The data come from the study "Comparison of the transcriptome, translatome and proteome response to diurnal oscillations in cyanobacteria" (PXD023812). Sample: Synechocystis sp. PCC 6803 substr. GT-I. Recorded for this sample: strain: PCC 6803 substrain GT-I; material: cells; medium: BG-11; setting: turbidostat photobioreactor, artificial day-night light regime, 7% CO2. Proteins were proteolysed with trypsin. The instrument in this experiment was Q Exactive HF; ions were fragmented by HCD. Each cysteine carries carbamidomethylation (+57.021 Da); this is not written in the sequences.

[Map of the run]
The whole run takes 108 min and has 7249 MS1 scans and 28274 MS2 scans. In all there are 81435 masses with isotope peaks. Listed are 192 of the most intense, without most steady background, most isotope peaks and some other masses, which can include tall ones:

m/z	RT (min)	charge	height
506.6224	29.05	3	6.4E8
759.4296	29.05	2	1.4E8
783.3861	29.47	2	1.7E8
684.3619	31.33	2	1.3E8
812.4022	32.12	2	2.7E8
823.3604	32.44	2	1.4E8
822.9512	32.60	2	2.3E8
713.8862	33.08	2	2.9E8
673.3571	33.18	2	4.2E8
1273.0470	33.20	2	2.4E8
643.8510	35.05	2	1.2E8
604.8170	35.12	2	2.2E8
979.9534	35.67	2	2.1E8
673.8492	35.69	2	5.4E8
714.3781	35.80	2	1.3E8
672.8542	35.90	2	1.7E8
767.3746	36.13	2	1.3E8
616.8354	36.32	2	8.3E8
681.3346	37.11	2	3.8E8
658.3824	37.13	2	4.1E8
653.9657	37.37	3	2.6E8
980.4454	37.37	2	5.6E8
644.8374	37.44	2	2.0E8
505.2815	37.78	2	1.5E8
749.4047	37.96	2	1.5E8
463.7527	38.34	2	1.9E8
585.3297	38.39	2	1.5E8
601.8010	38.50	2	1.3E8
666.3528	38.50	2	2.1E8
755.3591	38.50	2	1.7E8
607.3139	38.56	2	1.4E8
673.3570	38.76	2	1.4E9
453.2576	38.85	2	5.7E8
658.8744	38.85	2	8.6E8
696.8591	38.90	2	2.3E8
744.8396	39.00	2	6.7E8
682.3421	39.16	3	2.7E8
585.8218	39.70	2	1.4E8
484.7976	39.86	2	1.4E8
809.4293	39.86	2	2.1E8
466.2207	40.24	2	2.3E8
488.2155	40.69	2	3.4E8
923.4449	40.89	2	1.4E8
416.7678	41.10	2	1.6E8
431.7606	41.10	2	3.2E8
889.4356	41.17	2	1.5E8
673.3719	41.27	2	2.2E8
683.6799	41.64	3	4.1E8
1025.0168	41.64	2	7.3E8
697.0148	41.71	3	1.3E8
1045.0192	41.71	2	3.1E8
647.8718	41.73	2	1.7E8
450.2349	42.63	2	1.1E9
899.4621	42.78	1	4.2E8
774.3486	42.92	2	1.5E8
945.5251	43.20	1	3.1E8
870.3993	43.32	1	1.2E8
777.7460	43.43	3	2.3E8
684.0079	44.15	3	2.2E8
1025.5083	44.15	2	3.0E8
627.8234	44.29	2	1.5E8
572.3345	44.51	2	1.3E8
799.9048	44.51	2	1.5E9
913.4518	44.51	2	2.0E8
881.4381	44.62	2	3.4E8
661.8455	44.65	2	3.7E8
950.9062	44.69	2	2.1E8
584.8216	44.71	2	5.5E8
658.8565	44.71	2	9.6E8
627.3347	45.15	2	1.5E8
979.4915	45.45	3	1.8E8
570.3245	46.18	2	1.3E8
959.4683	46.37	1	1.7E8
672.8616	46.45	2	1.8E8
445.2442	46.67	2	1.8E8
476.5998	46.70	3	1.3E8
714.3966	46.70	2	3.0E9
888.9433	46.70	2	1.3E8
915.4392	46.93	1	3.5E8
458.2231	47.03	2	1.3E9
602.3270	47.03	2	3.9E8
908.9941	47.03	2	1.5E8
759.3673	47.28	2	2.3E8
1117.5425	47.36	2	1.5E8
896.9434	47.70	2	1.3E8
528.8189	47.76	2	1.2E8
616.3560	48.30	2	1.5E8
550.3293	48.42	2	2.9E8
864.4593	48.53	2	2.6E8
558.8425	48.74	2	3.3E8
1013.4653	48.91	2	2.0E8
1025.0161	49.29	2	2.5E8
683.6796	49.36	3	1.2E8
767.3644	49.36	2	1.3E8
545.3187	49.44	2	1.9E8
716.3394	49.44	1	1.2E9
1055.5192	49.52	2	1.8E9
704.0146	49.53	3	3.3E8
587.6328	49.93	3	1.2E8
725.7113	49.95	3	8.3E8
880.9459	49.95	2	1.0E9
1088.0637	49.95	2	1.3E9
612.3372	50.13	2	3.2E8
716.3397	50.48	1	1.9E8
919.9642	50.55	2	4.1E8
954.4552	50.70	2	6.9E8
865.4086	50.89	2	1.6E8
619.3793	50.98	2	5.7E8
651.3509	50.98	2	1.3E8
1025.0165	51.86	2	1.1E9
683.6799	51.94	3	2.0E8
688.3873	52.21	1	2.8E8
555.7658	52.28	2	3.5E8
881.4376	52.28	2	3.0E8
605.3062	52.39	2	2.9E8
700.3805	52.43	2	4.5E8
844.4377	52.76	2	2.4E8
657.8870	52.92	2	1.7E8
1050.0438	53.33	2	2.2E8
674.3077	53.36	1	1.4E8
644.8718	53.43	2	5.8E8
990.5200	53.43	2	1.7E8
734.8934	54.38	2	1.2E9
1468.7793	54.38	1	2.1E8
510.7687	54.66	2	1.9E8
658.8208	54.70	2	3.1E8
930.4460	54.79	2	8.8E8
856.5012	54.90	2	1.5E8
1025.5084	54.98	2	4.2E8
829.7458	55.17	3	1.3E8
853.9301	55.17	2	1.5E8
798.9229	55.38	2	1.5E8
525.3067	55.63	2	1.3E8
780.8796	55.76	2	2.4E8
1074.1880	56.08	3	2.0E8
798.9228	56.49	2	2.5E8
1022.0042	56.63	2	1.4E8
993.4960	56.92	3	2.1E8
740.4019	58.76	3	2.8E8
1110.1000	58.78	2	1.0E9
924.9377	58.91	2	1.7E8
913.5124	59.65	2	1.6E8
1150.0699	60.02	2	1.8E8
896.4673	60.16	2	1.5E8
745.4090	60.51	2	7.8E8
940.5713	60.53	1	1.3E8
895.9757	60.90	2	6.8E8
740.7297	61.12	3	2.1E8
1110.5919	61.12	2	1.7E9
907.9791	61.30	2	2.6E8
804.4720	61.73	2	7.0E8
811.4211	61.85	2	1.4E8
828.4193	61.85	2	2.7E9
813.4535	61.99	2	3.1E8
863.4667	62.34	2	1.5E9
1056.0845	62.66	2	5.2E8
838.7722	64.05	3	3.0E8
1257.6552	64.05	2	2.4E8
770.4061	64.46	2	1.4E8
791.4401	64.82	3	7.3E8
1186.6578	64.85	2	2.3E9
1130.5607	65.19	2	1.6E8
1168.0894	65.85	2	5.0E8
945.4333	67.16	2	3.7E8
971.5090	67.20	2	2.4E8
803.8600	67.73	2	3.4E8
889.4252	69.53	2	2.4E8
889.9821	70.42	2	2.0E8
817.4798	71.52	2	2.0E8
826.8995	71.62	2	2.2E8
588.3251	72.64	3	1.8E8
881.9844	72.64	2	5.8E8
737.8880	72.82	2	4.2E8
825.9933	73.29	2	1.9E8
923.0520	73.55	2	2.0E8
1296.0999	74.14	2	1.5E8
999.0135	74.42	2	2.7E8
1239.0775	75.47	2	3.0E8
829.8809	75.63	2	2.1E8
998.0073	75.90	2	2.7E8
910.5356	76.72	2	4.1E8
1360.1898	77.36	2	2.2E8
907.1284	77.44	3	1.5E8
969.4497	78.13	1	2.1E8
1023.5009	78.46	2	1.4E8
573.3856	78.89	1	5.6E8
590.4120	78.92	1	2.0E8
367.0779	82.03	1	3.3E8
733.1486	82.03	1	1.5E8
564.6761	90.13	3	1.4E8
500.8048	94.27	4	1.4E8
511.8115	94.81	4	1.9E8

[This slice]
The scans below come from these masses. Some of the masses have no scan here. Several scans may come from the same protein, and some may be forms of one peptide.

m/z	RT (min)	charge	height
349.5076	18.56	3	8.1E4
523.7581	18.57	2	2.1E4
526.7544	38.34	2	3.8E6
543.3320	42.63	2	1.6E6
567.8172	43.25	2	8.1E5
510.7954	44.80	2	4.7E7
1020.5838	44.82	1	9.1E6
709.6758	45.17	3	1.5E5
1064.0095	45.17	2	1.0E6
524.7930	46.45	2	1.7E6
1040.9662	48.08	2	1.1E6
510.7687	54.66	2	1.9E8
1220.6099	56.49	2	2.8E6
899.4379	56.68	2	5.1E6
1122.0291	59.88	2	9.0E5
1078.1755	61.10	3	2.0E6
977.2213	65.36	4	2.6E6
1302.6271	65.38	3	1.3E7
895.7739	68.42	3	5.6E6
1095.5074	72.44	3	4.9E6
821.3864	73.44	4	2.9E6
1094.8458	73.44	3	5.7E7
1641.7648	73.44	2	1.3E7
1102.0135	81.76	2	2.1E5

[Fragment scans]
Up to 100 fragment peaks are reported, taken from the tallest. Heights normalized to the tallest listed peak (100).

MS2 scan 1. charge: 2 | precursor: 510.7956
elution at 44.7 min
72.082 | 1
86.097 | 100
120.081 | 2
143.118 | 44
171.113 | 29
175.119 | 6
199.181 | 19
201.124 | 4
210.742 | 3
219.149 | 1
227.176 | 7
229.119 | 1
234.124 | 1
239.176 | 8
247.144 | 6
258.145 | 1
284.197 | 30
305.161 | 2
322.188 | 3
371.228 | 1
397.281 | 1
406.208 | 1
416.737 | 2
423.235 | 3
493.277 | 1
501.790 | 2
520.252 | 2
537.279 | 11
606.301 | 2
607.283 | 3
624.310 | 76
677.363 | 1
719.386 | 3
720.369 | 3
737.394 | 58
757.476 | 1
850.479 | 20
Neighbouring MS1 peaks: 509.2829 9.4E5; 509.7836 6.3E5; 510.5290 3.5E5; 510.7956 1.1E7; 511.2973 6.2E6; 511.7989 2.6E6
Peak assignments: L/I immonium = 86.097 | y5 = 624.310 | y6 = 737.394 | a2 = 143.118 | b3 = 284.197 | b2 = 171.113 | y7 = 850.479 | int(LL-28) = 199.181 | y4 = 537.279 | int(LL) = 227.176 | y1 = 175.119 | int(LS) = 201.124 | y5-17 = 607.283 | y6-18 = 719.386 | y3 = 423.235 | y2 = 322.188 | y6-17 = 720.369 | y7-18^2 = 416.737 | y5-18 = 606.301 | F immonium = 120.081 | y2-17 = 305.161 | y4-17 = 520.252 | prec-18^2 = 501.790 | y3-17 = 406.208 | b4 = 397.281
Proposed sequence: GLLLSNTFR
Assignment confidence: 0.99
Not ruled out: n/a
From: Phycobilisome rod-core linker polypeptide CpcG (cpcG, P73093)

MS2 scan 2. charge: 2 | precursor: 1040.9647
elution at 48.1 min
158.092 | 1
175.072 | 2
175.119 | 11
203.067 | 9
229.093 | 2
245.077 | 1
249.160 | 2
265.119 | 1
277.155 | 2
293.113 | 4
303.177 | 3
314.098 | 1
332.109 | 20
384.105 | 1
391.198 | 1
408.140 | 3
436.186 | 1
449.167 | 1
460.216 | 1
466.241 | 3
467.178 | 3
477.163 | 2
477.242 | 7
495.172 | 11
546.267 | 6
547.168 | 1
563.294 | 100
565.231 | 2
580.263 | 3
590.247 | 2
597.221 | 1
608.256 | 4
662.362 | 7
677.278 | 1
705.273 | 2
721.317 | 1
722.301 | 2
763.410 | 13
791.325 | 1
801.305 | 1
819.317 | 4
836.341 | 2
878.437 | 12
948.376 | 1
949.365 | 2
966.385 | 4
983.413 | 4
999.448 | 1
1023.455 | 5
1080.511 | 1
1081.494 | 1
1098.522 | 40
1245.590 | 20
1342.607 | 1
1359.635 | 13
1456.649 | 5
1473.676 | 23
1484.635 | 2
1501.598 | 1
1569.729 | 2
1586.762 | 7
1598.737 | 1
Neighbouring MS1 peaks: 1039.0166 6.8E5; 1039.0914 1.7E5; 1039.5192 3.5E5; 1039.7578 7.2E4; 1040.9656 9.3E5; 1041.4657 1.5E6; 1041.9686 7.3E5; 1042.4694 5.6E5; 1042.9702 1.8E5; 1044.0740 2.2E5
Peak assignments: y4 = 563.294 | y9 = 1098.522 | y12 = 1473.676 | y10 = 1245.590 | b3 = 332.109 | y11 = 1359.635 | y6 = 763.410 | y7 = 878.437 | y1 = 175.119 | b4 = 495.172 | b2 = 203.067 | y13 = 1586.762 | y5 = 662.362 | y4-17 = 546.267 | y12-17 = 1456.649 | b5 = 608.256 | b7-17 = 819.317 | b8-17 = 966.385 | b8 = 983.413 | int(EY) = 293.113 | y2 = 303.177 | a4 = 467.178 | a5 = 580.263 | y3 = 466.241 | int(DEY) = 408.140 | b4-18 = 477.163 | int(YL) = 277.155 | b6-17 = 705.273 | b7 = 836.341 | int(YL-28) = 249.160 | int(NN) = 229.093 | b5-18 = 590.247 | b6 = 722.301 | y13-17 = 1569.729 | a2 = 175.072 | y11-17 = 1342.607 | y1-17 = 158.092 | b3-18 = 314.098 | y9-18 = 1080.511 | int(EY-28) = 265.119 | int(YLN) = 391.198 | int(DE) = 245.077 | y9-17 = 1081.494
Proposed sequence: SDEYLNNFGYDTVPYQR
Assignment confidence: 0.99
Not ruled out: n/a
From: Phycobilisome rod-core linker polypeptide CpcG (cpcG, P73093)

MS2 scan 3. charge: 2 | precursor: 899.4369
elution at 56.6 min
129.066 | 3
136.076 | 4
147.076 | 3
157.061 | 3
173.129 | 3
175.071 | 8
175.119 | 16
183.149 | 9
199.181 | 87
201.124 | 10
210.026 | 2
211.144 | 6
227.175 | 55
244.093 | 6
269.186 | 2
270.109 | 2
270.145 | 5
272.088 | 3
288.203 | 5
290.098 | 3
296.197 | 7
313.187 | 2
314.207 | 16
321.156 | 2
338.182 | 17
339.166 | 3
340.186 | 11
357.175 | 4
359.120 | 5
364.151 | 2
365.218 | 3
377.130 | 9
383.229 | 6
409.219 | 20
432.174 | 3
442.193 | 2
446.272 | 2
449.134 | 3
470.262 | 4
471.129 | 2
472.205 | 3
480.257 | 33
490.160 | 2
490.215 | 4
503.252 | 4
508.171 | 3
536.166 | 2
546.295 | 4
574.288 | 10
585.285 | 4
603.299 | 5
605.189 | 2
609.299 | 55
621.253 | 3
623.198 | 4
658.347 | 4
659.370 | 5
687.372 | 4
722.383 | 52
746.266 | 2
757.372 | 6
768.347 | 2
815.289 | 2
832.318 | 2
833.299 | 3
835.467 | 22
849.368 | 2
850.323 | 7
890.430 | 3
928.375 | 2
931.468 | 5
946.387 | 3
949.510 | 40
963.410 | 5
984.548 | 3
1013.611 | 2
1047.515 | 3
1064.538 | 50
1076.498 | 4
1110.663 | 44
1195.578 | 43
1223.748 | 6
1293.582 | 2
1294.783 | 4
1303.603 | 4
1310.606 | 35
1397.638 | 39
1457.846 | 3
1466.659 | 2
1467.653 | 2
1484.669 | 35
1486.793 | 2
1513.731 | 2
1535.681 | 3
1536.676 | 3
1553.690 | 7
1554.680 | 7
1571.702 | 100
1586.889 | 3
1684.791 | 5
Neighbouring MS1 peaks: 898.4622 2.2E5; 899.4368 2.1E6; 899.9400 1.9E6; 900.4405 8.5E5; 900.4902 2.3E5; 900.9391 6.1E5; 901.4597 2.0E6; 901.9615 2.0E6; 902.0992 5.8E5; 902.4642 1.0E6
Peak assignments: y14 = 1571.702 | a2 = 199.181 | b2 = 227.175 | y5 = 609.299 | y6 = 722.383 | y9 = 1064.538 | y10 = 1195.578 | y8 = 949.510 | y12 = 1397.638 | y13 = 1484.669 | y11 = 1310.606 | y4 = 480.257 | y7 = 835.467 | y3 = 409.219 | y2 = 338.182 | b3 = 314.207 | y1 = 175.119 | int(LS) = 201.124 | int(SSSD) = 377.130 | int(SS) = 175.071 | b3-18 = 296.197 | y14-17 = 1554.680 | y14-18 = 1553.690 | b4-18 = 383.229 | b9 = 963.410 | y15 = 1684.791 | b6 = 603.299 | b10 = 1076.498 | Y immonium = 136.076 | b5-18 = 470.262 | b6-18 = 585.285 | int(SS-18) = 157.061 | int(SSD) = 290.098 | prec-18^2 = 890.430 | b9-17 = 946.387 | int(LS-28) = 173.129 | int(SS-28) = 147.076 | int(SSD-18) = 272.088 | y9-17 = 1047.515 | int(SDMD) = 449.134 | y13-17 = 1467.653 | y11-17 = 1293.582 | y13-18 = 1466.659 | b8 = 849.368 | y2-17 = 321.156
Proposed sequence: ILSSSDMDNLIEAAYR
Assignment confidence: 0.99
Not ruled out: n/a
From: Phycobilisome rod-core linker polypeptide CpcG (cpcG, P73093)

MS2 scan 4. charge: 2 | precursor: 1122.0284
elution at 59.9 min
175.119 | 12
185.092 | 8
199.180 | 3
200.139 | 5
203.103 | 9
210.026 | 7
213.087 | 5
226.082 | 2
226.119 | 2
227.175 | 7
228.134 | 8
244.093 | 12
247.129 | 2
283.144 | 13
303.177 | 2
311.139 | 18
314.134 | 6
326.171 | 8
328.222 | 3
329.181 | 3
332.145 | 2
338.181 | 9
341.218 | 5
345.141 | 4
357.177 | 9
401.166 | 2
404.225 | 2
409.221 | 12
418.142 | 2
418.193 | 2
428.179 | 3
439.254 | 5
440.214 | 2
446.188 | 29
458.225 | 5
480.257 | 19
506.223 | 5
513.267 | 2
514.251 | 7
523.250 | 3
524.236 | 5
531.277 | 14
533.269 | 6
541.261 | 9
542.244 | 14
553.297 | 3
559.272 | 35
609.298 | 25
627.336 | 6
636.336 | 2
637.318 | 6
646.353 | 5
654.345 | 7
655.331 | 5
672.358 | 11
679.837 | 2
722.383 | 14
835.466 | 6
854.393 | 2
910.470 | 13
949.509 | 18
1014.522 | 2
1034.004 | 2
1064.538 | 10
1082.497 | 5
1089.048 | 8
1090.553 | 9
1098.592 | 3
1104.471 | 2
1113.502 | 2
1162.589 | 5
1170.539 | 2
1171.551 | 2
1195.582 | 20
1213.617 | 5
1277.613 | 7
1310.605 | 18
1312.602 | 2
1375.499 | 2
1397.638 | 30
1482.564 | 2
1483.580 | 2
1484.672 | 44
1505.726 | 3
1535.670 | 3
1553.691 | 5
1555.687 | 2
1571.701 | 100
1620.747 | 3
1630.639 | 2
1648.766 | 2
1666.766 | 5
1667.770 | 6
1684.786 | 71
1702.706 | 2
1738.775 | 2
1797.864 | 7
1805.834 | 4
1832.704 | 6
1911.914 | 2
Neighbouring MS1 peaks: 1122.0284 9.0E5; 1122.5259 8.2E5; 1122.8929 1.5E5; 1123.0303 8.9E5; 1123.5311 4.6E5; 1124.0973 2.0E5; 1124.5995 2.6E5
Compared with scan 3, the neutral mass is about 445.18 Da heavier. Recurring here: that scan's y8, y9, y10, y11, y12, y13, y14 and y15. Moved by the same mass: that scan's b2 to 672.358 (b6 here).
Peak assignments: y14 = 1571.701 | y15 = 1684.786 | y13 = 1484.672 | b5 = 559.272 | y12 = 1397.638 | b4 = 446.188 | y5 = 609.298 | y10 = 1195.582 | y4 = 480.257 | y8 = 949.509 | y11 = 1310.605 | b5-17 = 542.244 | y6 = 722.383 | a5 = 531.277 | y1 = 175.119 | y3 = 409.221 | int(EN) = 244.093 | b6 = 672.358 | y9 = 1064.538 | b2 = 203.103 | b5-18 = 541.261 | int(ENI) = 357.177 | y2 = 338.181 | b2-18 = 185.092 | int(NI) = 228.134 | int(IL) = 227.175 | y16 = 1797.864 | b6-18 = 654.345 | y7 = 835.466 | y15-17 = 1667.770 | b3-18 = 314.134 | y14-18 = 1553.691 | y15-18 = 1666.766 | int(NIL) = 341.218 | int(TENI) = 458.225 | int(NI-28) = 200.139 | b6-17 = 655.331 | int(TEN) = 345.141 | b4-18 = 428.179 | int(IL-28) = 199.180 | a4 = 418.193 | int(EN-18) = 226.082 | y17 = 1911.914 | b3 = 332.145
Proposed sequence: TTENILSSSDMDNLIEAAYR
Assignment confidence: 0.99
Not ruled out: n/a
From: Phycobilisome rod-core linker polypeptide CpcG (cpcG, P73093)

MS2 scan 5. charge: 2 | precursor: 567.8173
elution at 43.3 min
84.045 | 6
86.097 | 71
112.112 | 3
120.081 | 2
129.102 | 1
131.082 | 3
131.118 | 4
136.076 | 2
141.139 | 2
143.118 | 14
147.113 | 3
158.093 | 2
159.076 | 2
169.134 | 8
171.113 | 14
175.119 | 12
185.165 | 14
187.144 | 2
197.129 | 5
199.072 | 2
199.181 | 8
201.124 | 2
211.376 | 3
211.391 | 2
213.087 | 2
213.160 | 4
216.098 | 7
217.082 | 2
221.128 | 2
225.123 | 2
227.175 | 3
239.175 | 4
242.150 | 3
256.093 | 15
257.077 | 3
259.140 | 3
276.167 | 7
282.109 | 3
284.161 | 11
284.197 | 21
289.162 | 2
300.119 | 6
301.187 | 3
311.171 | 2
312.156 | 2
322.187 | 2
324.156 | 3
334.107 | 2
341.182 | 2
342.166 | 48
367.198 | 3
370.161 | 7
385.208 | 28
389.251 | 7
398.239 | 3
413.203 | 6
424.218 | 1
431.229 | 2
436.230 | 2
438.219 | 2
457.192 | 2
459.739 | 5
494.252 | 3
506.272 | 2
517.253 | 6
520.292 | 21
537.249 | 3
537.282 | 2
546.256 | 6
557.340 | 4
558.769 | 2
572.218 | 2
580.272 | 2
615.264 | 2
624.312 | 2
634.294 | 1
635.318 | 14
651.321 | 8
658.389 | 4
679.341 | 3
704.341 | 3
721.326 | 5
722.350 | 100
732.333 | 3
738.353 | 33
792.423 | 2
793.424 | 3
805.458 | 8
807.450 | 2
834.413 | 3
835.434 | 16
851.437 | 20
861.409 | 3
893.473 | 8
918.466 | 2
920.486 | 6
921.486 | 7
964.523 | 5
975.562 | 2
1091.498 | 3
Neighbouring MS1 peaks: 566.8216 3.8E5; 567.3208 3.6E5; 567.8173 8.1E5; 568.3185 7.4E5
Relative to scan 1, the neutral mass is about 114.04 Da heavier. Recurring here: that scan's b2 and b3. Shifted by that mass: that scan's y1 to 289.162 (y2 here), y2 to 436.230 (y3 here), y3 to 537.282 (y4 here), y4 to 651.321 (y5 here), y5 to 738.353 (y6 here).
Peak assignments: L/I immonium = 86.097 | y6 = 738.353 | b3 = 284.197 | y7 = 851.437 | a2 = 143.118 | b2 = 171.113 | y5 = 651.321 | y6-17 = 721.326 | y8 = 964.523 | y7-17 = 834.413 | y3 = 436.230 | y4 = 537.282 | F immonium = 120.081 | y2 = 289.162 | y5-17 = 634.294
Proposed sequence: GLLLSNTFRN
Assignment confidence: 0.99
Not ruled out: n/a
From: Phycobilisome rod-core linker polypeptide CpcG (cpcG, P73093)

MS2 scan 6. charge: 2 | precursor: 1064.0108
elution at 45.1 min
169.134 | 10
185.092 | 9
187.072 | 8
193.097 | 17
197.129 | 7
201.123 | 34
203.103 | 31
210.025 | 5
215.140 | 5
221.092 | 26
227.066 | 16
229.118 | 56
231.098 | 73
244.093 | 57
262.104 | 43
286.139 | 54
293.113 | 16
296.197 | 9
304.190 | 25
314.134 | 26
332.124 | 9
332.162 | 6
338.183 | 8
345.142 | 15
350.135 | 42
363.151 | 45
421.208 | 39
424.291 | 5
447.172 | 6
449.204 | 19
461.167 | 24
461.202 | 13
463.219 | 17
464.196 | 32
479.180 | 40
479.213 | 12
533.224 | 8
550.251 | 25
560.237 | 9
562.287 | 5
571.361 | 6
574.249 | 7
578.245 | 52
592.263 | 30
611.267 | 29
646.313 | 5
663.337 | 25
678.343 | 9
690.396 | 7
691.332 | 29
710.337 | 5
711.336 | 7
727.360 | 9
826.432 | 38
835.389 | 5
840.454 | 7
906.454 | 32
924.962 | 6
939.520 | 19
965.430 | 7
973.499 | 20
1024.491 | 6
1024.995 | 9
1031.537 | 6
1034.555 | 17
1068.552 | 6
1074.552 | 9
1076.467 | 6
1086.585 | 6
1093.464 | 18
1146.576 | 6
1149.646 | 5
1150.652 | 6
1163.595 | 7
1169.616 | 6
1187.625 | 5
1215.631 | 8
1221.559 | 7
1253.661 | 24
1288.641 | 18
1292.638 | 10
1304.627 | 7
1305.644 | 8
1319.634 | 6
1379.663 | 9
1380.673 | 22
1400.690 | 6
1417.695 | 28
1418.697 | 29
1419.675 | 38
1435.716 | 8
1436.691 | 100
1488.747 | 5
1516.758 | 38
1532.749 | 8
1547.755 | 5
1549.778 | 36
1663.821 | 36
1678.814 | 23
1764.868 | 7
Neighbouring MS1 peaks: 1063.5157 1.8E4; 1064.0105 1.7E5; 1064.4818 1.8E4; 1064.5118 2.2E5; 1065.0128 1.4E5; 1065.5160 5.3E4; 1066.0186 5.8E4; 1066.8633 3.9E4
Peak assignments: y13 = 1436.691 | int(TE) = 231.098 | y2-18 = 244.093 | b2 = 229.118 | b3 = 286.139 | b5 = 578.245 | y3 = 363.151 | y2 = 262.104 | int(EGY) = 350.135 | int(EGYE) = 479.180 | a4 = 421.208 | b14 = 1516.758 | y13-17 = 1419.675 | y14 = 1549.778 | b15 = 1663.821 | a2 = 201.123 | y8 = 906.454 | y4 = 464.196 | int(TT) = 203.103 | b6 = 691.332 | b13 13C = 1418.697 | y5 = 611.267 | b13 = 1417.695 | int(GY) = 221.092 | a6 = 663.337 | a5 = 550.251 | y15 = 1678.814 | b4 = 449.204 | b10 = 1093.464 | int(GY-28) = 193.097 | y9 = 1034.555 | int(GYEI) = 463.219 | int(YE) = 293.113 | y3-18 = 345.142 | int(FTTE) = 479.213 | int(PV-28) = 169.134 | y11 = 1292.638 | int(PVV) = 296.197 | int(EGY-18) = 332.124 | b5-18 = 560.237 | y12 = 1379.663 | int(TT-18) = 185.092 | int(EG) = 187.072 | y14-17 = 1532.749 | b11 = 1221.559 | y10 = 1163.595 | int(PV) = 197.129 | b16 = 1764.868 | y10-17 = 1146.576 | y4-17 = 447.172 | b8 = 835.389 | int(KPVV) = 424.291 | y6 = 710.337
Proposed sequence: VEGYEIGSEEKPVVFTTEN
Assignment confidence: 0.99
Not ruled out: n/a
From: Phycobilisome rod-core linker polypeptide CpcG (cpcG, P73093)

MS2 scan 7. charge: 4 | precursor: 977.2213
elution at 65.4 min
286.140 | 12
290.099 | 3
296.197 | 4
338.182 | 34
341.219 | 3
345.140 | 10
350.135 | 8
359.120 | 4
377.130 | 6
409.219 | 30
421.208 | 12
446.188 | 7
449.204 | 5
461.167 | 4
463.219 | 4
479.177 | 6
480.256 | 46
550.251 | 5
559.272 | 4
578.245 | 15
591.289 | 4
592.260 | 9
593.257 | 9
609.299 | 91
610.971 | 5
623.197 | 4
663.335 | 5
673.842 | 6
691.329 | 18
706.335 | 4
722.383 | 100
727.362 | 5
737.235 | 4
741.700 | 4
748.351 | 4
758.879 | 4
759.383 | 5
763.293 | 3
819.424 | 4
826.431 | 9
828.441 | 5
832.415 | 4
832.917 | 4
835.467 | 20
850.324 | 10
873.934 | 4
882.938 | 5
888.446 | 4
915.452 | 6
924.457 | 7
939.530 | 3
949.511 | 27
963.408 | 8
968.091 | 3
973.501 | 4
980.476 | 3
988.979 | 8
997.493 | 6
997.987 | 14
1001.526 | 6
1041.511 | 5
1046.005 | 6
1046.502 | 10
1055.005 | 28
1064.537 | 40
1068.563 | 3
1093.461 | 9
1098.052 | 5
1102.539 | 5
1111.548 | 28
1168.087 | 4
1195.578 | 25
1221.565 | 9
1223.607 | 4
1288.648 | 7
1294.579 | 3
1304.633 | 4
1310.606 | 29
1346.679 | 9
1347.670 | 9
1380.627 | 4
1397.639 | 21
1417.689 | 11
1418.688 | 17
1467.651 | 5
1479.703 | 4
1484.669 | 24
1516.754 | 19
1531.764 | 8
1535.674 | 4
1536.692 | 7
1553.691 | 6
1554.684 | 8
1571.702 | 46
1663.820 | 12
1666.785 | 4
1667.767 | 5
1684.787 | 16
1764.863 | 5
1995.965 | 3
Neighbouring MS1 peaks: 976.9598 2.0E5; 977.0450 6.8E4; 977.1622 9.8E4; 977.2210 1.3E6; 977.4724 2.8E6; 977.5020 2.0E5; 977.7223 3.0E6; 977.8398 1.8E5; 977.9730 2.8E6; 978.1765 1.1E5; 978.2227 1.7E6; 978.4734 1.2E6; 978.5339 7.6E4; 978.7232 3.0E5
Against scan 4, this peptide measures about 1662.81 Da heavier. The peaks in common include that scan's y8, y9, y10, y11, y12, y13, y14 and y15.
Peak assignments: y6 = 722.383 | y5 = 609.299 | y14 = 1571.702 | y4 = 480.256 | y9 = 1064.537 | y2 = 338.182 | y3 = 409.219 | y11 = 1310.606 | b20^2 = 1111.548 | b19^2 = 1055.005 | y8 = 949.511 | y10 = 1195.578 | y13 = 1484.669 | y12 = 1397.639 | y7 = 835.467 | b14 = 1516.754 | b6 = 691.329 | b13 13C = 1418.688 | y15 = 1684.787 | b5 = 578.245 | b18^2 = 997.987 | b15 = 1663.820 | a4 = 421.208 | b3 = 286.140 | b13 = 1417.689 | int(TEN) = 345.140 | b19-18^2 13C = 1046.502 | b11 = 1221.565 | b10 = 1093.461 | b18-18^2 = 988.979 | y14-17 = 1554.684 | int(EGY) = 350.135 | b17-18^2 = 924.457 | int(TTEN) = 446.188 | int(EGYE) = 479.177 | int(SSSD) = 377.130 | y14-18 = 1553.691 | b19-18^2 = 1046.005 | y15-17 = 1667.767 | a6 = 663.335 | b16^2 = 882.938 | b16 = 1764.863 | b20-18^2 = 1102.539 | b4 = 449.204 | b14^2 13C = 759.383 | y13-17 = 1467.651 | a5 = 550.251 | b15^2 13C = 832.917 | y5-18 = 591.289 | y15-18 = 1666.785 | b7 = 748.351 | int(PVV) = 296.197 | b14^2 = 758.879 | int(GYEI) = 463.219 | b21^2 = 1168.087 | b15^2 = 832.415 | b16-18^2 = 873.934 | int(NIL) = 341.219 | int(SSD) = 290.099
Proposed sequence: VEGYEIGSEEKPVVFTTENILSSSDMDNLIEAAYR
Assignment confidence: 0.99
Not ruled out: n/a
From: Phycobilisome rod-core linker polypeptide CpcG (cpcG, P73093)

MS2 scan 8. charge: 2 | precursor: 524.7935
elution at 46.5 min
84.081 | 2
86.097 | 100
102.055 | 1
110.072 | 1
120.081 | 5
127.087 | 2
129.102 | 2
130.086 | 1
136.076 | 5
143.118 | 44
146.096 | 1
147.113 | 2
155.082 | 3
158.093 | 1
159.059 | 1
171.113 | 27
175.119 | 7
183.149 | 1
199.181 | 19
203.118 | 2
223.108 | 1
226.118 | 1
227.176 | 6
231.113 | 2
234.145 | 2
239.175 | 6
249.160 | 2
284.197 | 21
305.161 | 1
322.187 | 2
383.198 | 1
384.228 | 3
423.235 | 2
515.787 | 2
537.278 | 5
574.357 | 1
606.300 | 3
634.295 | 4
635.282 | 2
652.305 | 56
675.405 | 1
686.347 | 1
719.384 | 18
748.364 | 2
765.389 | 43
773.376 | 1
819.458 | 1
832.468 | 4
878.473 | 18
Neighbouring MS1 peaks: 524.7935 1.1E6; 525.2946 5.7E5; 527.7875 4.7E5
Relative to scan 1, the neutral mass is about 28.00 Da heavier. Recurring here: scan 1's b2, b3, y1, y2, y3 and y4. Shifted by that mass: scan 1's y5 to 652.305, y6 to 765.389, y7 to 878.473.
Peak assignments: L/I immonium = 86.097 | y5 = 652.305 | a2 = 143.118 | y6 = 765.389 | b2 = 171.113 | b3 = 284.197 | int(LL-28) = 199.181 | y7 = 878.473 | y1 = 175.119 | int(LL) = 227.176 | F immonium = 120.081 | y4 = 537.278 | y5-18 = 634.295 | y2 = 322.187 | y5-17 = 635.282 | y3 = 423.235 | y6-17 = 748.364 | prec-18^2 = 515.787 | y1-17 = 158.093 | y2-17 = 305.161 | y6^2 = 383.198
Proposed sequence: GLLLS[+27.9949]NTFR
Assignment confidence: 0.90
Not ruled out: n/a
From: Phycobilisome rod-core linker polypeptide CpcG (cpcG, P73093)

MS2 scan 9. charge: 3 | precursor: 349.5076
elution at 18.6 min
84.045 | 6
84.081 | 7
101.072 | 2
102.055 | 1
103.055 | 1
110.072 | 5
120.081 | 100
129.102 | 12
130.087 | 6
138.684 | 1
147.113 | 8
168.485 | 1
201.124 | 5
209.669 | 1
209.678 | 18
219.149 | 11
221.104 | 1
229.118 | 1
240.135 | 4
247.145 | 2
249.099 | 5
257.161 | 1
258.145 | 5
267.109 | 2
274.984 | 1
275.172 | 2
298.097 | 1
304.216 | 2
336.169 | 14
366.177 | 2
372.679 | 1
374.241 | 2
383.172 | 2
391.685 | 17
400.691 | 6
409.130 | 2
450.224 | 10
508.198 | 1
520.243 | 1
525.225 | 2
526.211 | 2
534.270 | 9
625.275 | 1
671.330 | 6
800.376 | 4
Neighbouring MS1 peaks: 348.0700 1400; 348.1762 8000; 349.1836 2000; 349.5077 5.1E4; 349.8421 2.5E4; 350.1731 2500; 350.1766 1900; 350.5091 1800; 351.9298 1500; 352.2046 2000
Peak assignments: F immonium = 120.081 | y6-18^2 = 391.685 | y5^2 = 336.169 | y1-18 = 129.102 | a2 = 219.149 | y7^2 = 450.224 | y4 = 534.270 | y1 = 147.113 | K-17 immonium = 84.081 | y6^2 = 400.691 | y5 = 671.330 | E-18 immonium = 84.045 | y1-17 = 130.087 | int(VE-28) = 201.124 | H immonium = 110.072 | int(EH-18) = 249.099 | y2-17 = 258.145 | y6 = 800.376 | y2 = 275.172 | int(VEHC) = 526.211 | Q immonium = 101.072 | int(EH) = 267.109 | b2 = 247.145 | y3 = 374.241 | int(VEH) = 366.177 | int(HCVQ) = 525.225 | int(HC) = 298.097 | y2-18 = 257.161 | E immonium = 102.055 | int(VE) = 229.118
Proposed sequence: FVEHCVQK
Assignment confidence: 0.99
Not ruled out: n/a
From: Phycobilisome rod-core linker polypeptide CpcG (cpcG, P73093)

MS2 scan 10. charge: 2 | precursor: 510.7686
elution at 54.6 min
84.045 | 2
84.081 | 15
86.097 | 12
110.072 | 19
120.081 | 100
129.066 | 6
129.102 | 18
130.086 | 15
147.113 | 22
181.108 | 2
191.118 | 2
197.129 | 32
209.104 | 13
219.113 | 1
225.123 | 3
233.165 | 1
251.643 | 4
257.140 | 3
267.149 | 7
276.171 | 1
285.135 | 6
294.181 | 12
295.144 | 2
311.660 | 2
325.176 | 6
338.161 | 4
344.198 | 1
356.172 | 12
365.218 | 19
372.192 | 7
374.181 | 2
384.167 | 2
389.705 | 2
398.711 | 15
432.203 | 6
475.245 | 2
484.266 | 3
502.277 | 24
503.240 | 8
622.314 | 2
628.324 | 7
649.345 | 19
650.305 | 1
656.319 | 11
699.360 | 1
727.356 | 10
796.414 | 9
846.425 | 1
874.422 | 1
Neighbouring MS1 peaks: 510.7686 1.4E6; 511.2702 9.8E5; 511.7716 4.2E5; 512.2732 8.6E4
Peak assignments: F immonium = 120.081 | a2 = 197.129 | y4 = 502.277 | y1 = 147.113 | H immonium = 110.072 | y5 = 649.345 | y3 = 365.218 | y1-18 = 129.102 | K-17 immonium = 84.081 | y1-17 = 130.086 | y6^2 = 398.711 | int(HA) = 209.104 | int(FHA) = 356.172 | L/I immonium = 86.097 | y2 = 294.181 | b5 = 656.319 | b6 = 727.356 | y6 = 796.414 | int(FFHA) = 503.240 | int(FF-28) = 267.149 | b3 = 372.192 | a5 = 628.324 | int(FFH) = 432.203 | int(FH) = 285.135 | y5^2 = 325.176 | y4^2 = 251.643 | b2 = 225.123 | y4-18 = 484.266 | int(FH-28) = 257.140 | a1 = 84.045 | int(AF-28) = 191.118 | int(HA-28) = 181.108 | int(FF) = 295.144 | b7 = 874.422 | a6 = 699.360 | a3 = 344.198 | y2-18 = 276.171 | a7 = 846.425 | int(AF) = 219.113
Proposed sequence: [-17.0265]-QIFFHAFK
Assignment confidence: 0.99
Not ruled out: n/a
From: Phycobilisome rod-core linker polypeptide CpcG (cpcG, P73093)

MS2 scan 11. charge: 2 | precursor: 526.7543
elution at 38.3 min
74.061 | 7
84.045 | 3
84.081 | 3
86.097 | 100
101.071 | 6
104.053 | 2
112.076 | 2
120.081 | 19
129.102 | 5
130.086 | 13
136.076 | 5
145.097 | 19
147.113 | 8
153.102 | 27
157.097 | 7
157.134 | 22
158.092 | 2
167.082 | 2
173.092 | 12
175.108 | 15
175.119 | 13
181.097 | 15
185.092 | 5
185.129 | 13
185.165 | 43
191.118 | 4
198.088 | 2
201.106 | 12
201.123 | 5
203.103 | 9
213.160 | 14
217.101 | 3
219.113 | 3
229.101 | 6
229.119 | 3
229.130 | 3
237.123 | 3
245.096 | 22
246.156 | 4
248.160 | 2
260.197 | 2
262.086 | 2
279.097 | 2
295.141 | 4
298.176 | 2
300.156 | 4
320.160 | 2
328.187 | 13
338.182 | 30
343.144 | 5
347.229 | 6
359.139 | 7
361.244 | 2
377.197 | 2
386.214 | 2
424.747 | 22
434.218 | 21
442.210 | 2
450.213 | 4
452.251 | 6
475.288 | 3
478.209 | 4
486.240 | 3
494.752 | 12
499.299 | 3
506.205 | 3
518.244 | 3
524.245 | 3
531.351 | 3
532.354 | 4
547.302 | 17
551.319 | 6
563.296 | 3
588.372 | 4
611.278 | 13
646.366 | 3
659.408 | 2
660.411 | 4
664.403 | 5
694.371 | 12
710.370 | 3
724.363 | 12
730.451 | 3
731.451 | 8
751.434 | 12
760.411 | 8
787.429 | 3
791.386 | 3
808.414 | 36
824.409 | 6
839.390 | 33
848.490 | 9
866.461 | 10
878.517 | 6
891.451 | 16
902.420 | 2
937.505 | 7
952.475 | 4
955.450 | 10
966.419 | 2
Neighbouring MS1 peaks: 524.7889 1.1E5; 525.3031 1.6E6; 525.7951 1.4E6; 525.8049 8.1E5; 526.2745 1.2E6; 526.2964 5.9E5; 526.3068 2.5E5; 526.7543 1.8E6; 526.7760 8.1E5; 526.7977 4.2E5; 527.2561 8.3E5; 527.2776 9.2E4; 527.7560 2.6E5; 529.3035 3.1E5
Peak assignments: L/I immonium = 86.097 | y7 = 808.414 | b2 = 245.096 | y4 = 434.218 | F immonium = 120.081 | y5 = 547.302 | y8-64 = 891.451 | b2-64 = 181.097 | y1 = 175.119 | y6 = 694.371 | prec-64^2 = 494.752 | y8 = 955.450 | b3 = 359.139 | b3-64 = 295.141 | a4 = 478.209 | y2 = 246.156 | a2 = 217.101 | b4 = 506.205 | y2-17 = 229.130 | prec-17^2 = 518.244 | y7-17 = 791.386 | y3 = 377.197 | M immonium = 104.053 | y1-17 = 158.092 | b4-64 = 442.210
Proposed sequence: PM[+15.9949]NFLGMAR
Assignment confidence: 0.99
Not ruled out: n/a
From: Phycobilisome rod-core linker polypeptide CpcG (cpcG, P73093)

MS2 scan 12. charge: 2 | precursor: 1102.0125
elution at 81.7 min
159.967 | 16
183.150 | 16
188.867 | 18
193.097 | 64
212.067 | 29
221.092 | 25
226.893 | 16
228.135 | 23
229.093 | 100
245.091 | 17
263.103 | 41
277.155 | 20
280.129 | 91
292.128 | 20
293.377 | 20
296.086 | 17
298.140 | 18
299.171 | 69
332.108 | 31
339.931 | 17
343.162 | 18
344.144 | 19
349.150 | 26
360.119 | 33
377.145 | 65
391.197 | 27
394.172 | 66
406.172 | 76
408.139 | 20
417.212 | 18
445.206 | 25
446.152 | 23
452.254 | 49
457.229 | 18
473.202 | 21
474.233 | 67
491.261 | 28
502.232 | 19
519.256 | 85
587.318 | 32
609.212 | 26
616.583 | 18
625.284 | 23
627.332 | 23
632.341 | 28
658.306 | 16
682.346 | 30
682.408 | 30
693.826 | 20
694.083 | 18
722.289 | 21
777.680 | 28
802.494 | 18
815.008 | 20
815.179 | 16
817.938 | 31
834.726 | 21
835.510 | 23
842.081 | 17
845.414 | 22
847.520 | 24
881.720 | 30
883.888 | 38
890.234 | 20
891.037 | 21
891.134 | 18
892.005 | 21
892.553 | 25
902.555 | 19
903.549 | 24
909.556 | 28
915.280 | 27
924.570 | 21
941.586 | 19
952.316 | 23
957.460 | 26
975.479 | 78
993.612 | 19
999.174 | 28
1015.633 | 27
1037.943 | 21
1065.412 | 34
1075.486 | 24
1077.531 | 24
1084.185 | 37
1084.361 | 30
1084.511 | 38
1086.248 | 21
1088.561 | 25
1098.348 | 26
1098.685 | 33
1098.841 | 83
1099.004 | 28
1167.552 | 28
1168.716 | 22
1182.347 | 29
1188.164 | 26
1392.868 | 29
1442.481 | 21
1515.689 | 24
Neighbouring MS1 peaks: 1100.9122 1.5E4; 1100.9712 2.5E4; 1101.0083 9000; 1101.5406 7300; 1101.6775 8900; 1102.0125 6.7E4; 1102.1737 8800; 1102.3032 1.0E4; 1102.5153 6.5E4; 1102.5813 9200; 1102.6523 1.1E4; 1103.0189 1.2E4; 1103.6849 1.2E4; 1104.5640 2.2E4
Peak assignments: y2 = 280.129 | b5 = 519.256 | b9 = 975.479 | b4 = 406.172 | int(QGL) = 299.171 | y3 = 394.172 | y3-17 = 377.145 | a2 = 193.097 | y2-17 = 263.103 | int(SDE) = 332.108 | a5 = 491.261 | b6 = 632.341 | int(YLN) = 391.197 | b3 = 349.150 | b9-18 = 957.460 | b10 = 1088.561 | b2 = 221.092 | b14-18 = 1515.689 | int(NSDE) = 446.152 | int(DEY) = 408.139 | b5-17 = 502.232 | int(IDD) = 344.144 | int(LIDD) = 457.229
Proposed sequence: GYQGLIDDLLNSDEYLNNF
Assignment confidence: 0.99
Not ruled out: n/a
From: Phycobilisome rod-core linker polypeptide CpcG (cpcG, P73093)

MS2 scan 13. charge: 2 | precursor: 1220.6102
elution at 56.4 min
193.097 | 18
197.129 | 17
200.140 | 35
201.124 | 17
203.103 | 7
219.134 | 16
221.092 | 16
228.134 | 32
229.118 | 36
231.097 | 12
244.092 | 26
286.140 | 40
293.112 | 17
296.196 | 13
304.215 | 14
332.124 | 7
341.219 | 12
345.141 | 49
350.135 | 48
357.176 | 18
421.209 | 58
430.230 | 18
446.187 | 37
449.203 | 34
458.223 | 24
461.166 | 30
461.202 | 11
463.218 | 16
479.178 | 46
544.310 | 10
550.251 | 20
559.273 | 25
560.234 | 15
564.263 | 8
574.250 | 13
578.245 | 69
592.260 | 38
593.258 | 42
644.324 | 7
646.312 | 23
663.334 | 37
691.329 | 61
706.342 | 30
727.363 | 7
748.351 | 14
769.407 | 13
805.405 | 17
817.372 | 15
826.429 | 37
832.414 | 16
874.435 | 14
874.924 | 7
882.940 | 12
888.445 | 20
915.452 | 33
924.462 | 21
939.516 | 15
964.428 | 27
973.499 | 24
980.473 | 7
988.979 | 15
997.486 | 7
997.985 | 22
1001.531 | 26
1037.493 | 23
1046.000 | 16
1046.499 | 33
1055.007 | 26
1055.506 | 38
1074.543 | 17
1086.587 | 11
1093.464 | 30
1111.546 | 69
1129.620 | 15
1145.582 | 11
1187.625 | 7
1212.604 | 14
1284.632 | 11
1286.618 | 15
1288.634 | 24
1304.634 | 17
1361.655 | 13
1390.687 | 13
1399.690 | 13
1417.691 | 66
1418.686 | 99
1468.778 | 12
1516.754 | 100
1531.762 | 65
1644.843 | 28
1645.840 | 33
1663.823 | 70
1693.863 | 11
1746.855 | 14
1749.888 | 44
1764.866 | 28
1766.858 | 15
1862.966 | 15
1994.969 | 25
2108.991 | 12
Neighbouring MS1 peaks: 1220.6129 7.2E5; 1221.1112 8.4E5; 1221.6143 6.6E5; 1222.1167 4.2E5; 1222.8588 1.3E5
Compared with scan 6, the neutral mass is about 313.20 Da heavier. The peaks in common include that scan's b4, b5, b6, b10, b13, b14, b15 and b16. Moved by the same mass: scan 6's y5 to 924.462 (y8 here), y13 to 1749.888 (y16 here), y14 to 1862.966 (y17 here).
Peak assignments: b14 = 1516.754 | b13 13C = 1418.686 | b15 = 1663.823 | b20^2 = 1111.546 | b5 = 578.245 | b13 = 1417.691 | b6 = 691.329 | a4 = 421.209 | int(TEN) = 345.141 | int(EGY) = 350.135 | int(EGYE) = 479.178 | y16 = 1749.888 | b3 = 286.140 | b19^2 13C = 1055.506 | int(TTEN) = 446.187 | a6 = 663.334 | b2 = 229.118 | int(NI-28) = 200.140 | b4 = 449.203 | b19-17^2 = 1046.499 | int(NI) = 228.134 | b10 = 1093.464 | b16 = 1764.866 | b9 = 964.428 | b19^2 = 1055.007 | int(EN) = 244.092 | b18 = 1994.969 | int(TENI) = 458.223 | b18^2 = 997.985 | y8 = 924.462 | a5 = 550.251 | int(GY-28) = 193.097 | int(ENI) = 357.176 | a2 = 201.124 | int(PV) = 197.129 | int(YE) = 293.112 | b15^2 = 832.414 | y2 = 219.134 | int(GY) = 221.092 | b19-18^2 = 1046.000 | int(GYEI) = 463.218 | b8-18 = 817.372 | b5-18 = 560.234 | b18-18^2 = 988.979 | y17 = 1862.966 | b7 = 748.351 | b16-18 = 1746.855 | int(PVV) = 296.196 | b19 = 2108.991 | int(NIL) = 341.219 | int(TE) = 231.097 | b16^2 = 882.940 | int(PVVFT) = 544.310 | int(TT) = 203.103 | int(EGY-18) = 332.124
Proposed sequence: VEGYEIGSEEKPVVFTTENILS
Assignment confidence: 0.99
Not ruled out: n/a
From: Phycobilisome rod-core linker polypeptide CpcG (cpcG, P73093)

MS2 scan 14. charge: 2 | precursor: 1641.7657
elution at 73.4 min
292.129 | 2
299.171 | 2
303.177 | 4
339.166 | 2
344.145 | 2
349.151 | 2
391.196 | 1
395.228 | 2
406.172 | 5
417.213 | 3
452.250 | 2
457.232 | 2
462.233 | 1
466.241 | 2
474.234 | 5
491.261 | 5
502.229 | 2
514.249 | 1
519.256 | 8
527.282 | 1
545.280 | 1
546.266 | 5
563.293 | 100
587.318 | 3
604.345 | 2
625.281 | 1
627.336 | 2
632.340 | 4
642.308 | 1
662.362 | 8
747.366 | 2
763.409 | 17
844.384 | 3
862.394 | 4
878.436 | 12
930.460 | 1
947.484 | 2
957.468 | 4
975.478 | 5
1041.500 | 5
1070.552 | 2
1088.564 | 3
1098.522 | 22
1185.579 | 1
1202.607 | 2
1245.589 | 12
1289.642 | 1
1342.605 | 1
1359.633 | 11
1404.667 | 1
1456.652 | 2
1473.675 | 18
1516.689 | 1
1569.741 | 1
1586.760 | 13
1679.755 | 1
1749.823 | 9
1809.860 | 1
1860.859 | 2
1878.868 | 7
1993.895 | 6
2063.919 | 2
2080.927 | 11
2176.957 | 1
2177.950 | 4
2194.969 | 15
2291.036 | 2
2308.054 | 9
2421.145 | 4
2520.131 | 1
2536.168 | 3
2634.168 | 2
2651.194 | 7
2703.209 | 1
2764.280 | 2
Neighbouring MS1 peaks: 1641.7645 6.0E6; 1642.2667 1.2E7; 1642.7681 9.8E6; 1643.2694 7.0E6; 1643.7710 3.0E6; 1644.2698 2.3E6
Relative to scan 12, the neutral mass is about 1079.51 Da heavier. Recurring here: that scan's b3, b4, b5, b6, b9 and b10. Shifted by that mass: scan 12's y2 to 1359.633 (y11 here), y3 to 1473.675 (y12 here).
Peak assignments: y4 = 563.293 | y9 = 1098.522 | y12 = 1473.675 | y6 = 763.409 | y18 = 2194.969 | y13 = 1586.760 | y7 = 878.436 | y10 = 1245.589 | y11 = 1359.633 | y17 = 2080.927 | y19 = 2308.054 | y14 = 1749.823 | b5 = 519.256 | y5 = 662.362 | y15 = 1878.868 | y22 = 2651.194 | y16 = 1993.895 | b9 = 975.478 | y8 = 1041.500 | a5 = 491.261 | b4 = 406.172 | y4-17 = 546.266 | b6 = 632.340 | b8 = 862.394 | b9-18 = 957.468 | y18-17 = 2177.950 | y2 = 303.177 | y20 = 2421.145 | y21 = 2536.168 | b8-18 = 844.384 | b10 = 1088.564 | b3 = 349.151 | y23 = 2764.280 | a6 = 604.345 | y3 = 466.241 | b10-18 = 1070.552 | int(QGL) = 299.171 | y12-17 = 1456.652 | int(IDD) = 344.145 | b7 = 747.366 | y19-17 = 2291.036 | a9 = 947.484 | y15-18 = 1860.859 | b5-17 = 502.229 | y22-17 = 2634.168 | int(LIDD) = 457.232 | b11 = 1202.607 | int(YQ) = 292.129 | b11-17 = 1185.579 | y11-17 = 1342.605 | b12 = 1289.642 | b24-17 = 2703.209 | b14-17 = 1516.689 | y18-18 = 2176.957 | y13-17 = 1569.741 | int(YQGL) = 462.233 | b13 = 1404.667 | b22 = 2520.131 | b16 = 1809.860 | y4-18 = 545.280 | b15-17 = 1679.755 | int(YLN) = 391.196
Proposed sequence: GYQGLIDDLLNSDEYLNNFGYDTVPYQR
Assignment confidence: 0.99
Not ruled out: n/a
From: Phycobilisome rod-core linker polypeptide CpcG (cpcG, P73093)

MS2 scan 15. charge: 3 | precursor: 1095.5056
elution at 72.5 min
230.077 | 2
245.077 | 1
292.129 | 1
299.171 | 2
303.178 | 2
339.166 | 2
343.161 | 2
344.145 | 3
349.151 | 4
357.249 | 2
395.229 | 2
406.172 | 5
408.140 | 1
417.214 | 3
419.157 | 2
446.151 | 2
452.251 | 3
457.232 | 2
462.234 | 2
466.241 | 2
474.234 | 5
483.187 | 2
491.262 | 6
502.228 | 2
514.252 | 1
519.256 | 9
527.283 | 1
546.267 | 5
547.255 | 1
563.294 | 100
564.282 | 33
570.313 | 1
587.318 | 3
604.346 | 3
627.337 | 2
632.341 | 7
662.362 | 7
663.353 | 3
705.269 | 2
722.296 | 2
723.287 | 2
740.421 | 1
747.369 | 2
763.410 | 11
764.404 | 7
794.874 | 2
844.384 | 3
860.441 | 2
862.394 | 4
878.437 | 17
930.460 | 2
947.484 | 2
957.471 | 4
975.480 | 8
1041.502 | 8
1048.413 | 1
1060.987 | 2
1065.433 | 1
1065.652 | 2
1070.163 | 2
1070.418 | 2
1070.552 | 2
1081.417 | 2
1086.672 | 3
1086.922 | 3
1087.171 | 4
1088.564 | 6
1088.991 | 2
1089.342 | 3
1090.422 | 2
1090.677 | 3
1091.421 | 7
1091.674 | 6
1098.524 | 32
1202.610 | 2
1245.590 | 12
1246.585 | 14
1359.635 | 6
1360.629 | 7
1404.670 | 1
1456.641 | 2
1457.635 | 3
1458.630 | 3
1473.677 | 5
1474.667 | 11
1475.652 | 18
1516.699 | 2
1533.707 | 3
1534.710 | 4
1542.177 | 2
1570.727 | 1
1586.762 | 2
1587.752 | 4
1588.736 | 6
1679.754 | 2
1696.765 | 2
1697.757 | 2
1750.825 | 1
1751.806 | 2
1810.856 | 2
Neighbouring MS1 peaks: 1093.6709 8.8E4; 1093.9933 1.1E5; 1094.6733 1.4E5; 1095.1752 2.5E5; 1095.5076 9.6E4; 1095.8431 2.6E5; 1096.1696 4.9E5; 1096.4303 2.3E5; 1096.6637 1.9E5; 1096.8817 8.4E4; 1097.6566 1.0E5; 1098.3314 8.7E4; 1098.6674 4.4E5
Peak assignments: y4 = 563.294 | y9 = 1098.524 | y7 = 878.437 | y10 13C = 1246.585 | y10 = 1245.590 | y12 = 1474.667 | y6 = 763.410 | b5 = 519.256 | y8 = 1041.502 | b9 = 975.480 | y11 13C = 1360.629 | y5 = 662.362 | b6 = 632.341 | y11 = 1359.635 | b10 = 1088.564 | a5 = 491.262 | y4-17 = 546.267 | b4 = 406.172 | b3 = 349.151 | b8 = 862.394 | b9-18 = 957.471 | b14 13C = 1534.710 | y13 = 1587.752 | b14 = 1533.707 | int(IDD) = 344.145 | y12-17 13C = 1458.630 | a6 = 604.346 | y12-17 = 1457.635 | b8-18 = 844.384 | int(N[+0.9840]N) = 230.077 | b10-18 = 1070.552 | b7 = 747.369 | y2 = 303.178 | b5-17 = 502.228 | b15 13C = 1697.757 | int(LIDD) = 457.232 | y3 = 466.241 | int(QGL) = 299.171 | int(FGYD) = 483.187 | y12-18 = 1456.641 | b15-17 = 1679.754 | a9 = 947.484 | int(LN[+0.9840]N) = 343.161 | b15 = 1696.765 | b11 = 1202.610 | int(YQGL) = 462.234 | int(NSDE) = 446.151 | b13 = 1404.670 | y13-17 = 1570.727 | int(YQ) = 292.129 | int(DEY) = 408.140 | int(DE) = 245.077
Proposed sequence: GYQGLIDDLLNSDEYLN[+0.9840]NFGYDTVPYQR with an M+1 precursor
Assignment confidence: 0.50
Not ruled out: GYQGLIDDLLNSDEYLNN[+0.9840]FGYDTVPYQR with an M+1 precursor [0.25]; GYQGLIDDLLNSDEYLN[+0.9840]N[+0.9840]FGYDTVPYQR [0.10]
A deamidated peptide is hard to tell from a heavier isotope of the unmodified one.
From: Phycobilisome rod-core linker polypeptide CpcG (cpcG, P73093)

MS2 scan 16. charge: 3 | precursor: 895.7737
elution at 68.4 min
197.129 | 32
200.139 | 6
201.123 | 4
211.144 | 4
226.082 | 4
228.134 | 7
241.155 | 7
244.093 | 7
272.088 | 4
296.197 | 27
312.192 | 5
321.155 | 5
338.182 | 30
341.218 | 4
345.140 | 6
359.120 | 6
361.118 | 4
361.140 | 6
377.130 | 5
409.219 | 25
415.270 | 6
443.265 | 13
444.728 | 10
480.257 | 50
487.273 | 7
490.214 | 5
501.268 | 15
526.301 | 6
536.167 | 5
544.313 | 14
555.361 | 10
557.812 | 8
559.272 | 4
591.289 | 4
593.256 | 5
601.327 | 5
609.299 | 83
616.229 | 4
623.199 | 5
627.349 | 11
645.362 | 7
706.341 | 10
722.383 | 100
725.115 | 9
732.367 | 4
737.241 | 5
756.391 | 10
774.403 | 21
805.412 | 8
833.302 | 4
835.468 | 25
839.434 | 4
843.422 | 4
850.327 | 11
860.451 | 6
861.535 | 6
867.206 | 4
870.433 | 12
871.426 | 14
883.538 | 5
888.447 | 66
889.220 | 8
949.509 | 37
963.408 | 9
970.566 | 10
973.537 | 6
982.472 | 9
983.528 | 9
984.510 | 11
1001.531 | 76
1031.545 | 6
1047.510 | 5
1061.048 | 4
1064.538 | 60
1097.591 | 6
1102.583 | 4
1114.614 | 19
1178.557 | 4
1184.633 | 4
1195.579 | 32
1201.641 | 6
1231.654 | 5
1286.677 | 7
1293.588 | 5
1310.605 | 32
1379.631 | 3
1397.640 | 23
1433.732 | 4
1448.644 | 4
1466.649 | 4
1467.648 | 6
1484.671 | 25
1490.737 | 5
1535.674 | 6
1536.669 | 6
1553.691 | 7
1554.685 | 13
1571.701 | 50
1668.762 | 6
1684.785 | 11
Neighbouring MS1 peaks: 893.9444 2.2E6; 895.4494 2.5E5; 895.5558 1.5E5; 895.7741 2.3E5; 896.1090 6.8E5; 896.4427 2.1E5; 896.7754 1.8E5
Compared with scan 4, this peptide measures about 442.26 Da heavier. Shared peaks include scan 4's y8, y9, y10, y11, y12, y13, y14 and y15. Shifted by that mass: scan 4's b2 to 645.362 (b6 here), b3 to 774.403 (b7 here), b4 to 888.447 (b8 here), b5 to 1001.531 (b9 here), b6 to 1114.614 (b10 here).
Peak assignments: y6 = 722.383 | y5 = 609.299 | b9 = 1001.531 | b8 = 888.447 | y9 = 1064.538 | y14 = 1571.701 | y4 = 480.257 | y8 = 949.509 | y11 = 1310.605 | y10 = 1195.579 | b2 = 197.129 | y2 = 338.182 | b3 = 296.197 | y7 = 835.468 | y3 = 409.219 | y13 = 1484.671 | y12 = 1397.640 | b7 = 774.403 | b10 = 1114.614 | b8-17 = 871.426 | b5 = 544.313 | y14-17 = 1554.685 | b4 = 443.265 | b8-18 = 870.433 | b9-17 = 984.510 | b6-18 = 627.349 | y15 = 1684.785 | b7-18 = 756.391 | b9-18 = 983.528 | b6 = 645.362 | int(EN) = 244.093 | y14-18 = 1553.691 | int(NI) = 228.134 | a8 = 860.451 | int(TEN) = 345.140 | a4 = 415.270 | y13-17 = 1467.648 | b11 = 1201.641 | b10-17 = 1097.591 | b5-18 = 526.301 | int(NI-28) = 200.139 | a9 = 973.537 | b14 = 1490.737 | y11-17 = 1293.588 | y9-17 = 1047.510 | int(SSSD) = 377.130 | y2-17 = 321.155 | y13-18 = 1466.649 | int(MDN) = 361.118 | int(LS) = 201.123 | y10-17 = 1178.557 | int(NIL) = 341.218 | int(EN-18) = 226.082 | y5-18 = 591.289 | y12-18 = 1379.631
Proposed sequence: PVVFTTENILSSSDMDNLIEAAYR
Assignment confidence: 0.99
Not ruled out: n/a
From: Phycobilisome rod-core linker polypeptide CpcG (cpcG, P73093)

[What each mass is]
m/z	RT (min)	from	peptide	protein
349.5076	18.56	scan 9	FVEHCVQK	cpcG
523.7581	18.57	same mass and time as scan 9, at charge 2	FVEHCVQK	cpcG
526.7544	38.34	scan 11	PM[+15.9949]NFLGMAR	cpcG
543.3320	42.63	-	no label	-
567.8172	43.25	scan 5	GLLLSNTFRN	cpcG
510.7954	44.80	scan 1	GLLLSNTFR	cpcG
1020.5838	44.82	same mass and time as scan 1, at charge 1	GLLLSNTFR	cpcG
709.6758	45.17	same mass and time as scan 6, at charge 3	VEGYEIGSEEKPVVFTTEN	cpcG
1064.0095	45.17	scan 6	VEGYEIGSEEKPVVFTTEN	cpcG
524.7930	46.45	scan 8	GLLLS[+27.9949]NTFR	cpcG
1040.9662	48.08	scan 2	SDEYLNNFGYDTVPYQR	cpcG
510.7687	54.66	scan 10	[-17.0265]-QIFFHAFK	cpcG
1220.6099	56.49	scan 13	VEGYEIGSEEKPVVFTTENILS	cpcG
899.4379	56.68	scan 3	ILSSSDMDNLIEAAYR	cpcG
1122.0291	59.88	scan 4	TTENILSSSDMDNLIEAAYR	cpcG
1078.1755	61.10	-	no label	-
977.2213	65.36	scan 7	VEGYEIGSEEKPVVFTTENILSSSDMDNLIEAAYR	cpcG
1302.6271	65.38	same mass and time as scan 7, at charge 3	VEGYEIGSEEKPVVFTTENILSSSDMDNLIEAAYR	cpcG
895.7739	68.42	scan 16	PVVFTTENILSSSDMDNLIEAAYR	cpcG
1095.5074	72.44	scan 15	GYQGLIDDLLNSDEYLN[+0.9840]NFGYDTVPYQR with an M+1 precursor (uncertain)	cpcG
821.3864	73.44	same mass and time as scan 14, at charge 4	GYQGLIDDLLNSDEYLNNFGYDTVPYQR	cpcG
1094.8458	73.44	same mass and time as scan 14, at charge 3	GYQGLIDDLLNSDEYLNNFGYDTVPYQR	cpcG
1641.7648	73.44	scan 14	GYQGLIDDLLNSDEYLNNFGYDTVPYQR	cpcG
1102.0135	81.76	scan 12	GYQGLIDDLLNSDEYLNNF	cpcG

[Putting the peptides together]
- Scans 1, 2, 3, 4, 5, 6, 7, 8, 9, 10, 11, 12, 13, 14, 15 and 16: 14 peptides of Phycobilisome rod-core linker polypeptide CpcG (cpcG, P73093). These scans cover residues 17-59, 83-92, 103-110, 133-160 and 215-223 of its 249 residues.